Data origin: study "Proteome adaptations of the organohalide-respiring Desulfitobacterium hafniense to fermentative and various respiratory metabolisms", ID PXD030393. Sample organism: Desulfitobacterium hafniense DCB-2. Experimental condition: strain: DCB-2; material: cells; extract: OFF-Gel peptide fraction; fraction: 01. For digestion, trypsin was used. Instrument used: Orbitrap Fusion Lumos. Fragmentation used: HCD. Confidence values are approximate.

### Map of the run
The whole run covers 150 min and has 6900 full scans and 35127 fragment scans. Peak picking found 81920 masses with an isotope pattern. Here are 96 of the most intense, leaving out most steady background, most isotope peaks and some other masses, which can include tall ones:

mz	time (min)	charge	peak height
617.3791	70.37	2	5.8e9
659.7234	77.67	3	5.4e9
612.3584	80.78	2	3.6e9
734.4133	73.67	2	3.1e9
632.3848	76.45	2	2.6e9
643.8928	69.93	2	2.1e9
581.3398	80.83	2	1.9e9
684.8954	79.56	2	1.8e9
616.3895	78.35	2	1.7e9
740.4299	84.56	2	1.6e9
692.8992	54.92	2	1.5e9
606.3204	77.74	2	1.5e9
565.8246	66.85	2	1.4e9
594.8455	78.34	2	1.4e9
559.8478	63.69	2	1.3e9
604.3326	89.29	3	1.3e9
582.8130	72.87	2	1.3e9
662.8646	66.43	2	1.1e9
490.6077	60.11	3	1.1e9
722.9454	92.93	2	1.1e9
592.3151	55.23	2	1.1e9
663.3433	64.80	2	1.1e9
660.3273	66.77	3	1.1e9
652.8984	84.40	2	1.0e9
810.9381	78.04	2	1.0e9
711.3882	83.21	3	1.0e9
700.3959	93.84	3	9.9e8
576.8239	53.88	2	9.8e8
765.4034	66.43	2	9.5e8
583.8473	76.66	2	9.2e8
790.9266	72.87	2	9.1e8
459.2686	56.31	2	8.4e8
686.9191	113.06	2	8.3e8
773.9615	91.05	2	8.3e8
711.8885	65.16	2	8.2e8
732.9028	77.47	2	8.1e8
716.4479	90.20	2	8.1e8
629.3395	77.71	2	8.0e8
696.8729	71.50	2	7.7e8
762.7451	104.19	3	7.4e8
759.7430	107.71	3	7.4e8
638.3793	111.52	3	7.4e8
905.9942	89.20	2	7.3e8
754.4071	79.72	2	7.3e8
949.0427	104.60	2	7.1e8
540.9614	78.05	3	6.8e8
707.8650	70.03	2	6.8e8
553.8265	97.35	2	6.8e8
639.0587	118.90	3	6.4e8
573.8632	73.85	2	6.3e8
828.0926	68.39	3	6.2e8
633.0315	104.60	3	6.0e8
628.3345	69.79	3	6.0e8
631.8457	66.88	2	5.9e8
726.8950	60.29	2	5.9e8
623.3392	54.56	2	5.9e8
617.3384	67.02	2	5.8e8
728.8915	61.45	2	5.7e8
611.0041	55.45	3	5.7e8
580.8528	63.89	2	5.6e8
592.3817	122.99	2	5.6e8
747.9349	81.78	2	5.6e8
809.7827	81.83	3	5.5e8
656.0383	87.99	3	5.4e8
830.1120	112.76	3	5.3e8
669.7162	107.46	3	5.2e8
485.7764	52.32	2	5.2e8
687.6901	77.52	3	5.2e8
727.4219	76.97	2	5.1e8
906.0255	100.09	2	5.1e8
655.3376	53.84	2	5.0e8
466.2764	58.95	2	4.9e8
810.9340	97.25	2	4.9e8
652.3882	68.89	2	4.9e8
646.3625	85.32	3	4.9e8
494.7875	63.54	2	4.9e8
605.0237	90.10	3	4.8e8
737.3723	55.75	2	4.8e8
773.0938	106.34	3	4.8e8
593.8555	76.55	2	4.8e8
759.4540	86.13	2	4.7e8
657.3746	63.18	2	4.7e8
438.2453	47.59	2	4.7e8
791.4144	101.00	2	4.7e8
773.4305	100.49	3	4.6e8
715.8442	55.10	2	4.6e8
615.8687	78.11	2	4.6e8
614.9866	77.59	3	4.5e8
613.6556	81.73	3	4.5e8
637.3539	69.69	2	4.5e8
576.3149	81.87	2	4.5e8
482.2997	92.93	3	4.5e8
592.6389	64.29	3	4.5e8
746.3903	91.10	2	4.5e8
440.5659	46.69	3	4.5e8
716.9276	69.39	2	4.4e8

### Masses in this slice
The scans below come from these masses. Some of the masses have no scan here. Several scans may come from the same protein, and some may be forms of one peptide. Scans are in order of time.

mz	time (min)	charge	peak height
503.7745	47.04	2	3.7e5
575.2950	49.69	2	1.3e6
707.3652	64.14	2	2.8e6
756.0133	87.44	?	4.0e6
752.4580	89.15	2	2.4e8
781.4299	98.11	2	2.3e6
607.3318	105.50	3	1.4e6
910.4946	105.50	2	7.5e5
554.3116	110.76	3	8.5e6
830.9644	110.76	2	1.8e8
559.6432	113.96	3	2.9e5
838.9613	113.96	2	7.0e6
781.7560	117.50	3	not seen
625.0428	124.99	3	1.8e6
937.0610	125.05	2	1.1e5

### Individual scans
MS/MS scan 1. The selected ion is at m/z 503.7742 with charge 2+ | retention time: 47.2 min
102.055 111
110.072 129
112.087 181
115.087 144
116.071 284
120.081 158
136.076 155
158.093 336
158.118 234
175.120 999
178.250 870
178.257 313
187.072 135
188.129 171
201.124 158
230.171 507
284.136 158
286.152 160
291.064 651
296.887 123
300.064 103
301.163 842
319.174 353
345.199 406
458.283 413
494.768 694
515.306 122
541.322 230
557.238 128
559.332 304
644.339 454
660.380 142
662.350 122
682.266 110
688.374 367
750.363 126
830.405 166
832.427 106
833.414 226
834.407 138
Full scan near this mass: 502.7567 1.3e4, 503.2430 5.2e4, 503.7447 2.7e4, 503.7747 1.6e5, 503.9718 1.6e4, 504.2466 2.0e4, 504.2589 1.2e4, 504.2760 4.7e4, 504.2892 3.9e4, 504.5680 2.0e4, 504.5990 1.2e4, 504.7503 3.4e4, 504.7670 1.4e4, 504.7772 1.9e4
Top hit: unknown

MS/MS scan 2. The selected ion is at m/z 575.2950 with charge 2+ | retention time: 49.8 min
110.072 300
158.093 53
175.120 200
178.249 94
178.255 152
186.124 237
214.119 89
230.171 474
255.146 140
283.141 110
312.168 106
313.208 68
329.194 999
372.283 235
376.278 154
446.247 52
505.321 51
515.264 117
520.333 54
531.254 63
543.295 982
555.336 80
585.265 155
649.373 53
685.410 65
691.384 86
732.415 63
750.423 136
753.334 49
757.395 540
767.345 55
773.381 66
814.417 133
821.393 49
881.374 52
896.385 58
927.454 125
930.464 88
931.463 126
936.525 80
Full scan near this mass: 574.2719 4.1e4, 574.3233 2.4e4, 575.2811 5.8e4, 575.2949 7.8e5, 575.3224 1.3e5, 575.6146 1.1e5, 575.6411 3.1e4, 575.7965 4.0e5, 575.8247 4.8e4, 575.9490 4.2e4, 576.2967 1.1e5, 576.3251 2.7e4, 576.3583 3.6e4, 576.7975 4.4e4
Top hit: (+229.16)-M(+15.99)IESDGPR - 0.99
Source protein: Peptidase C14, ICE, catalytic subunit p20, active site (Dhaf_4147, B8FTR3)
Marked peaks: [(158.093, "y1-NH3+"), (175.120, "y1+"), (230.171, "cleaved tag"), (255.146, "y2-NH3+"), (312.168, "y3-NH3+"), (329.194, "y3+"), (531.254, "y5+"), (543.295, "precursor-CH4SO++"), (555.336, "b3-CH4SO+"), (757.395, "b5-CH4SO+"), (773.381, "y7+"), (814.417, "b6-CH4SO+"), (821.393, "b5+")]

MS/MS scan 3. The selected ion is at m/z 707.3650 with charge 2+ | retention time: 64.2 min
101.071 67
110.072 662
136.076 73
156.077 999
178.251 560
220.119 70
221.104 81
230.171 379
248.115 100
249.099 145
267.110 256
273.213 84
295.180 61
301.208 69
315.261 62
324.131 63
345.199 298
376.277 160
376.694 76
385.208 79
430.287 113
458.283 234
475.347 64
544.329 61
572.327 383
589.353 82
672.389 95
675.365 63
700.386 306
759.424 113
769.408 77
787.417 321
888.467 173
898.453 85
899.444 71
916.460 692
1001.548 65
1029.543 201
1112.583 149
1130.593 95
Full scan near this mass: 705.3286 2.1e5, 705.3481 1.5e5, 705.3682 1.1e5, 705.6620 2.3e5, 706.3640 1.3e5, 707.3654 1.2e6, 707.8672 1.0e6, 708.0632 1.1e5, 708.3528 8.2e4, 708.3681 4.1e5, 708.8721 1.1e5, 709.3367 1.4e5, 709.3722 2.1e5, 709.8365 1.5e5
Top hit: (+229.16)-DLNQSELTQH - 0.99
Source protein: Probable dual-specificity RNA methyltransferase RlmN (rlmN, B8FS78)
Marked peaks: [(101.071, "immonium Q"), (110.072, "immonium H"), (156.077, "y1+"), (230.171, "cleaved tag"), (267.110, "y2-NH3+"), (345.199, "b1+"), (430.287, "a2+"), (458.283, "b2+"), (544.329, "a3+"), (572.327, "b3+"), (672.389, "a4+"), (700.386, "b4+"), (759.424, "a5+"), (769.408, "b5-H2O+"), (787.417, "b5+"), (888.467, "a6+"), (898.453, "b6-H2O+"), (916.460, "b6+"), (1001.548, "a7+"), (1029.543, "b7+"), (1112.583, "b8-H2O+"), (1130.593, "b8+")]

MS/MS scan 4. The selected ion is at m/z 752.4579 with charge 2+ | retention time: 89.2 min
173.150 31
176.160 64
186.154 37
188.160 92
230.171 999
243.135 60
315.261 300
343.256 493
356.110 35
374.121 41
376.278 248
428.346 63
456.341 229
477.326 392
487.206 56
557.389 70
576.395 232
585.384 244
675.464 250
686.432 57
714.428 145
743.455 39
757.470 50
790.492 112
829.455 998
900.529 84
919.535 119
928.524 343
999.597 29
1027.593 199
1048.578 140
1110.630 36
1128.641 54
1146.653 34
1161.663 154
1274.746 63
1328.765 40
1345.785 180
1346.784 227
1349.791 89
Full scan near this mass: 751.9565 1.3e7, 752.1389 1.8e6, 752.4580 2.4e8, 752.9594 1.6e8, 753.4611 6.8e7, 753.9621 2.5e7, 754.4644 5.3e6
Top hit: (+229.16)-LLEEDVVTK(+229.16) - 0.99
Source protein: Large ribosomal subunit protein bL17 (rplQ, B8G1Z5)
Marked peaks: [(230.171, "cleaved tag"), (243.135, "internal-LE"), (315.261, "a1+"), (343.256, "b1+"), (356.110, "internal-EED-H2O"), (374.121, "internal-EED"), (376.278, "y1+"), (428.346, "a2+"), (456.341, "b2+"), (477.326, "y2+"), (487.206, "internal-LEED"), (557.389, "a3+"), (576.395, "y3+"), (585.384, "b3+"), (675.464, "y4+"), (686.432, "a4+"), (714.428, "b4+"), (743.455, "precursor-H2O++"), (790.492, "y5+"), (829.455, "b5+"), (900.529, "a6+"), (919.535, "y6+"), (928.524, "b6+"), (999.597, "a7+"), (1027.593, "b7+"), (1048.578, "y7+"), (1110.630, "b8-H2O+"), (1128.641, "b8+"), (1161.663, "y8+")]

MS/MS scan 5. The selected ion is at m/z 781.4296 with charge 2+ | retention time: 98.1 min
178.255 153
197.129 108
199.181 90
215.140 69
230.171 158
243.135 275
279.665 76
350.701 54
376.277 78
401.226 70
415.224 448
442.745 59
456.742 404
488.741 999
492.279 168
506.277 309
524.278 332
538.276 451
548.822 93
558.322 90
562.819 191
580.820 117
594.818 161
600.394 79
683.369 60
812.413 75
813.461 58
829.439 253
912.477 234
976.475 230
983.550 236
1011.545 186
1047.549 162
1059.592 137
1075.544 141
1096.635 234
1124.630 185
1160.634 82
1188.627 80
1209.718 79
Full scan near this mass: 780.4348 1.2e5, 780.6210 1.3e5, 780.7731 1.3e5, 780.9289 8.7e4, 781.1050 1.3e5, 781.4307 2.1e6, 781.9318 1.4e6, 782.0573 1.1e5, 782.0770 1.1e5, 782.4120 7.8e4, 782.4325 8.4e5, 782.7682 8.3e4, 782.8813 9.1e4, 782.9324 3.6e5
Top hit: (+229.16)-RGDAAEM(+15.99)VLIEL - 0.75
Source protein: Large ribosomal subunit protein bL17 (rplQ, B8G1Z5), if the peptide is right
Marked peaks: [(230.171, "cleaved tag"), (243.135, "y2-H2O+"), (415.224, "b6++"), (488.741, "b7++"), (538.276, "b8++"), (558.322, "b3+"), (594.818, "b9++"), (683.369, "b5-NH3+"), (812.413, "b6-NH3+"), (829.439, "b6+"), (912.477, "b7-CH4SO+"), (976.475, "b7+"), (1011.545, "b8-CH4SO+"), (1047.549, "a8+"), (1075.544, "b8+"), (1124.630, "b9-CH4SO+"), (1160.634, "a9+"), (1188.627, "b9+")]

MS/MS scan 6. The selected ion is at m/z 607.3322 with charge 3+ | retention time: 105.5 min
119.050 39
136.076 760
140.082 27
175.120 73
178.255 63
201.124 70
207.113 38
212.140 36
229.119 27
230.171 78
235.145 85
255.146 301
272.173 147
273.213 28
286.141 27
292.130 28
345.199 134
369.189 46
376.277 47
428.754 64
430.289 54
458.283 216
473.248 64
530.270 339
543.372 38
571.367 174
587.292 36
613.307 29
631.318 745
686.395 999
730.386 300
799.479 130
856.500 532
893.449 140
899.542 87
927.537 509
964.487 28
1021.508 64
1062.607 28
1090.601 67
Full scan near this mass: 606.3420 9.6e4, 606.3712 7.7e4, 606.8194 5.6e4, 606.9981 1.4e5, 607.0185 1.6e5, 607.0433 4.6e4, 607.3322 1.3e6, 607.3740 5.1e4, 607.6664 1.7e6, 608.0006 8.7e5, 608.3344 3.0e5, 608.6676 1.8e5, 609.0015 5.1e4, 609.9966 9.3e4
Top hit: (+229.16)-DLIDIGAYVTGSNPR - 0.99
Source protein: Peptidase C14, ICE, catalytic subunit p20, active site (Dhaf_4147, B8FTR3)
Marked peaks: [(136.076, "immonium Y"), (175.120, "y1+"), (201.124, "internal-VT"), (229.119, "internal-ID"), (230.171, "cleaved tag"), (255.146, "y2-NH3+"), (272.173, "y2+"), (286.141, "internal-DIG"), (292.130, "internal-GAY"), (345.199, "b1+"), (369.189, "y3-NH3+"), (430.289, "a2+"), (458.283, "b2+"), (473.248, "y4+"), (530.270, "y5+"), (543.372, "a3+"), (571.367, "b3+"), (613.307, "y6-H2O+"), (631.318, "y6+"), (686.395, "b4+"), (730.386, "y7+"), (799.479, "b5+"), (856.500, "b6+"), (893.449, "y8+"), (899.542, "a7+"), (927.537, "b7+"), (964.487, "y9+"), (1021.508, "y10+"), (1062.607, "a8+"), (1090.601, "b8+")]

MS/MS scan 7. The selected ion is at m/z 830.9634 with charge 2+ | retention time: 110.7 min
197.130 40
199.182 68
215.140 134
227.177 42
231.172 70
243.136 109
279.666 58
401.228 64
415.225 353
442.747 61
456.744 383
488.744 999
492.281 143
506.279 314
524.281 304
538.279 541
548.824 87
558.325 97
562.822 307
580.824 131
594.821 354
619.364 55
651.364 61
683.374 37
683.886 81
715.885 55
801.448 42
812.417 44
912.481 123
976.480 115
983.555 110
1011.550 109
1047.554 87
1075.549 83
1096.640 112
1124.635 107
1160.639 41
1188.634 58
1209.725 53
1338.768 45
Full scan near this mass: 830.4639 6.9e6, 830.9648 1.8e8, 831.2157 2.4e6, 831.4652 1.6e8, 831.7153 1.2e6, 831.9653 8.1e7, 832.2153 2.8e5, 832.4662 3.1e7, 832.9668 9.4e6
Top hit: (+229.16)-RGDAAEM(+15.99)VLIELV - 0.99
Source protein: Large ribosomal subunit protein bL17 (rplQ, B8G1Z5)
Marked peaks: [(199.182, "internal-LI-CO"), (215.140, "internal-IE-CO"), (227.177, "internal-LI"), (231.172, "y2+"), (243.136, "internal-IE"), (415.225, "b6++"), (488.744, "b7++"), (538.279, "b8++"), (558.325, "b3+"), (594.821, "b9++"), (651.364, "b10++"), (683.374, "b5-NH3+"), (715.885, "b11++"), (812.417, "b6-NH3+"), (912.481, "b7-CH4SO+"), (976.480, "b7+"), (1011.550, "b8-CH4SO+"), (1047.554, "a8+"), (1075.549, "b8+"), (1124.635, "b9-CH4SO+"), (1160.639, "a9+"), (1188.634, "b9+")]

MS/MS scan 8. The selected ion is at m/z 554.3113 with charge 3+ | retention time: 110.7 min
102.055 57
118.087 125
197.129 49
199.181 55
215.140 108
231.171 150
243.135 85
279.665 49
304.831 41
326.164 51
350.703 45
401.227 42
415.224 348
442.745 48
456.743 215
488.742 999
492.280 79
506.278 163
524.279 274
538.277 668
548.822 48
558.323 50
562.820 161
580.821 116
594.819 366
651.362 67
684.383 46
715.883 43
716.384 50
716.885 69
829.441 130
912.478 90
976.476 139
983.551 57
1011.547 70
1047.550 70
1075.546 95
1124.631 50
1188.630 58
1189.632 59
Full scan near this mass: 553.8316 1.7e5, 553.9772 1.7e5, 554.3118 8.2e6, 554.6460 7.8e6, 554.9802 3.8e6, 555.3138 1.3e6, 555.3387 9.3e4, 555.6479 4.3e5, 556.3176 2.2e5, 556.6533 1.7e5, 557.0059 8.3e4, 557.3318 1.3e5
The same neutral mass as scan 7, at another charge and at about the same time. Recurring here: scan 7's b7++, b8+, b8++, b9+, b9++, b10++, b11++ and y2+.
Top hit: (+229.16)-RGDAAEM(+15.99)VLIELV - 0.99
Source protein: Large ribosomal subunit protein bL17 (rplQ, B8G1Z5)
Marked peaks: [(102.055, "immonium E"), (118.087, "y1+"), (215.140, "internal-IE-CO"), (231.171, "y2+"), (243.135, "internal-IE"), (279.665, "b3++"), (350.703, "b5++"), (415.224, "b6++"), (488.742, "b7++"), (538.277, "b8++"), (558.323, "b3+"), (594.819, "b9++"), (651.362, "b10++"), (715.883, "b11++"), (716.384, "b11++ isotope"), (716.885, "b11++ 2nd isotope"), (829.441, "b6+"), (912.478, "b7-CH4SO+"), (976.476, "b7+"), (1011.547, "b8-CH4SO+"), (1047.550, "a8+"), (1075.546, "b8+"), (1124.631, "b9-CH4SO+"), (1188.630, "b9+"), (1189.632, "b9+ isotope")]

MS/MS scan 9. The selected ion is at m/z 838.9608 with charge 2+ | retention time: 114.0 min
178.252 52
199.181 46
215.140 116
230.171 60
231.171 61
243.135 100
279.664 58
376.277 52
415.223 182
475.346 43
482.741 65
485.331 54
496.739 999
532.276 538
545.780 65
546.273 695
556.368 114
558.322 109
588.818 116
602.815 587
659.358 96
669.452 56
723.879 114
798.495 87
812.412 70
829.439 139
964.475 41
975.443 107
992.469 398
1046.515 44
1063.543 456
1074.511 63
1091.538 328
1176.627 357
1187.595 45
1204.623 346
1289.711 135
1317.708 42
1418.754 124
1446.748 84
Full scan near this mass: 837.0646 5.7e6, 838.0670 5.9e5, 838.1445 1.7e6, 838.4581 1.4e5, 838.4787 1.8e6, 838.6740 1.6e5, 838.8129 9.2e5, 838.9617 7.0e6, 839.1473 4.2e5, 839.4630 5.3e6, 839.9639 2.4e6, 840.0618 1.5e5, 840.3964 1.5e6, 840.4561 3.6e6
Relative to scan 7, this peptide measures about 15.99 Da heavier. The peaks in common include that scan's b3+, b6++ and y2+. Moved by the same mass, divided by the ion's charge: that scan's b7+ to 992.469, b7++ to 496.739, b8+ to 1091.538, b8++ to 546.273, b9+ to 1204.623.
Top hit: (+229.16)-RGDAAEM(+31.99)VLIELV - 0.90
Source protein: Large ribosomal subunit protein bL17 (rplQ, B8G1Z5)
Marked peaks: [(215.140, "internal-IE-CO"), (230.171, "cleaved tag"), (231.171, "y2+"), (243.135, "internal-IE"), (415.223, "b6++"), (496.739, "b7++"), (546.273, "b8++"), (558.322, "b3+"), (602.815, "b9++"), (659.358, "b10++"), (723.879, "b11++"), (812.412, "b6-NH3+"), (829.439, "b6+"), (964.475, "a7+"), (975.443, "b7-NH3+"), (992.469, "b7+"), (1063.543, "a8+"), (1074.511, "b8-NH3+"), (1091.538, "b8+"), (1176.627, "a9+"), (1187.595, "b9-NH3+"), (1204.623, "b9+"), (1289.711, "a10+"), (1317.708, "b10+"), (1418.754, "a11+"), (1446.748, "b11+")]

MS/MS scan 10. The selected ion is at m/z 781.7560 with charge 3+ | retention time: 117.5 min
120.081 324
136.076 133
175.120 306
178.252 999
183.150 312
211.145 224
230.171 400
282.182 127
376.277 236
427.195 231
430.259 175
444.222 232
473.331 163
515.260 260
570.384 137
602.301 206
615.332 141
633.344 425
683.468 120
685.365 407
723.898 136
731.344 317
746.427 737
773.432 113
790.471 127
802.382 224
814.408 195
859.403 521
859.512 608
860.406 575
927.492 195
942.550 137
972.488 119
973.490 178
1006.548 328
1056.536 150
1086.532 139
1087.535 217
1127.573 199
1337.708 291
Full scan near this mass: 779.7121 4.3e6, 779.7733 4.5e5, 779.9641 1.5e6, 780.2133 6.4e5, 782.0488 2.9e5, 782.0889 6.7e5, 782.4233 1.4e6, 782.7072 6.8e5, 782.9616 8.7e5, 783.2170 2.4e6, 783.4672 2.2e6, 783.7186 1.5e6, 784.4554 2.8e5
Top hit: (+229.16)-NSTTLLM(+15.99)PLAELEGIAPGDR - 0.99
Source protein: Peptidase C14, ICE, catalytic subunit p20, active site (Dhaf_4147, B8FTR3)
Marked peaks: [(175.120, "y1+"), (183.150, "internal-PL-CO"), (211.145, "internal-PL"), (230.171, "cleaved tag"), (282.182, "internal-PLA"), (427.195, "y4-NH3+"), (444.222, "y4+"), (515.260, "y5+"), (615.332, "b4-H2O+"), (633.344, "b4+"), (685.365, "y7+"), (746.427, "b5+"), (814.408, "y8+"), (859.512, "b6+"), (927.492, "y9+"), (942.550, "b7-CH4SO+"), (1006.548, "b7+"), (1056.536, "y10+"), (1127.573, "y11+"), (1337.708, "y13+")]

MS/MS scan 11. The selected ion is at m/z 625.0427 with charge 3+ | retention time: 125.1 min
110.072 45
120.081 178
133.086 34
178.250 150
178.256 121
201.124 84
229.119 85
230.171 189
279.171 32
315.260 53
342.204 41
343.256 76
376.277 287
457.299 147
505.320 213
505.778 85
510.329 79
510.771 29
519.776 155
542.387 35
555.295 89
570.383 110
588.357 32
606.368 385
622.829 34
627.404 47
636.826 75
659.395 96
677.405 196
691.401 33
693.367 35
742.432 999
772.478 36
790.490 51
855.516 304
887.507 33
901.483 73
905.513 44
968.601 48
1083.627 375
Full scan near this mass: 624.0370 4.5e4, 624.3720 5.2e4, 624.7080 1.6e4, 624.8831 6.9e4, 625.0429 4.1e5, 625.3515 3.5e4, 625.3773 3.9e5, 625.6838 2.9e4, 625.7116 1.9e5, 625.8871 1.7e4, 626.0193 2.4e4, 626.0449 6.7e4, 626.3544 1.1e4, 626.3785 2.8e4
Top hit: (+229.16)-INIGDILDLATEK(+229.16) - 0.99
Source protein: Cupin 2 conserved barrel domain protein (Dhaf_1608, B8FPD2)
Marked peaks: [(201.124, "internal-DI-CO"), (229.119, "internal-DI"), (230.171, "cleaved tag"), (315.260, "a1+"), (342.204, "internal-DIL"), (343.256, "b1+"), (376.277, "y1+"), (457.299, "b2+"), (505.320, "y2+"), (542.387, "a3+"), (570.383, "b3+"), (588.357, "y3-H2O+"), (606.368, "y3+"), (627.404, "b4+"), (659.395, "y4-H2O+"), (677.405, "y4+"), (742.432, "b5+"), (772.478, "y5-H2O+"), (790.490, "y5+"), (855.516, "b6+"), (887.507, "y6-H2O+"), (905.513, "y6+"), (968.601, "b7+"), (1083.627, "b8+")]

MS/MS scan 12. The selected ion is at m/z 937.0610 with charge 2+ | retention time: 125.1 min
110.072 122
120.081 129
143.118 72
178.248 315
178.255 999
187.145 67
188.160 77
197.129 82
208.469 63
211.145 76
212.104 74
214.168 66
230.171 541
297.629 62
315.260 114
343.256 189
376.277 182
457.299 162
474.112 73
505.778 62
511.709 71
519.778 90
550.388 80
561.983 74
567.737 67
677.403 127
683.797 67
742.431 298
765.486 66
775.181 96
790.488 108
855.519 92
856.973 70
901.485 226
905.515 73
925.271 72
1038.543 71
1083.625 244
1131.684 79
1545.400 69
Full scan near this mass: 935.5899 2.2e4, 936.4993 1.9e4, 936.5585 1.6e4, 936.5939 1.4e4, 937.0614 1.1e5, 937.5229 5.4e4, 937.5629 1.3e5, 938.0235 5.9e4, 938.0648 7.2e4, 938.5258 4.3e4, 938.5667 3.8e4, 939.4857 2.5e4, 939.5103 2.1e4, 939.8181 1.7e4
Same neutral mass as scan 11, in a different charge state and at about the same time. Recurring here: that scan's b2+, b5+, b6+, b8+, y1+, y4+, y5+ and y6+.
Top hit: (+229.16)-INIGDILDLATEK(+229.16) - 0.99
Source protein: Cupin 2 conserved barrel domain protein (Dhaf_1608, B8FPD2)
Marked peaks: [(230.171, "cleaved tag"), (315.260, "a1+"), (343.256, "b1+"), (376.277, "y1+"), (457.299, "b2+"), (677.403, "y4+"), (742.431, "b5+"), (790.488, "y5+"), (855.519, "b6+"), (905.515, "y6+"), (1083.625, "b8+"), (1131.684, "y8+")]

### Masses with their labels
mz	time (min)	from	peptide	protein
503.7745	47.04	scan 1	unlabelled	-
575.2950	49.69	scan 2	(+229.16)-M(+15.99)IESDGPR	Peptidase C14, ICE, catalytic subunit p20, active site (B8FTR3)
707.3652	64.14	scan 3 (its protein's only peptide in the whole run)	(+229.16)-DLNQSELTQH	rlmN (rests on one peptide)
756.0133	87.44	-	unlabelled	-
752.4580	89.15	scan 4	(+229.16)-LLEEDVVTK(+229.16)	rplQ
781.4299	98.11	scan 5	(+229.16)-RGDAAEM(+15.99)VLIEL (uncertain)	rplQ, if the peptide is right
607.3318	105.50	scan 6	(+229.16)-DLIDIGAYVTGSNPR	Peptidase C14, ICE, catalytic subunit p20, active site (B8FTR3)
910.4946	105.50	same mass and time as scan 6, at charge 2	(+229.16)-DLIDIGAYVTGSNPR	Peptidase C14, ICE, catalytic subunit p20, active site (B8FTR3)
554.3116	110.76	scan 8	(+229.16)-RGDAAEM(+15.99)VLIELV	rplQ
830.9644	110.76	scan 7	(+229.16)-RGDAAEM(+15.99)VLIELV	rplQ
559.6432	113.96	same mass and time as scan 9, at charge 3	(+229.16)-RGDAAEM(+31.99)VLIELV	rplQ
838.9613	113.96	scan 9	(+229.16)-RGDAAEM(+31.99)VLIELV	rplQ
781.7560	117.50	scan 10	(+229.16)-NSTTLLM(+15.99)PLAELEGIAPGDR	Peptidase C14, ICE, catalytic subunit p20, active site (B8FTR3)
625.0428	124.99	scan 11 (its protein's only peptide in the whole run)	(+229.16)-INIGDILDLATEK(+229.16)	Cupin 2 conserved barrel domain protein (B8FPD2) (rests on one peptide)
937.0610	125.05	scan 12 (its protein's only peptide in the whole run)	(+229.16)-INIGDILDLATEK(+229.16)	Cupin 2 conserved barrel domain protein (B8FPD2) (rests on one peptide)

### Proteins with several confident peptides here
- Scans 2, 6 and 10: 3 peptides of Peptidase C14, ICE, catalytic subunit p20, active site (Dhaf_4147, B8FTR3). These scans cover residues 30-37, 63-82 and 382-396 of its 433 residues.
- Scans 4, 7, 8 and 9: 2 peptides of Large ribosomal subunit protein bL17 (rplQ, B8G1Z5). These scans cover residues 66-74 and 100-112 of its 112 residues. Scan 5 may belong here too.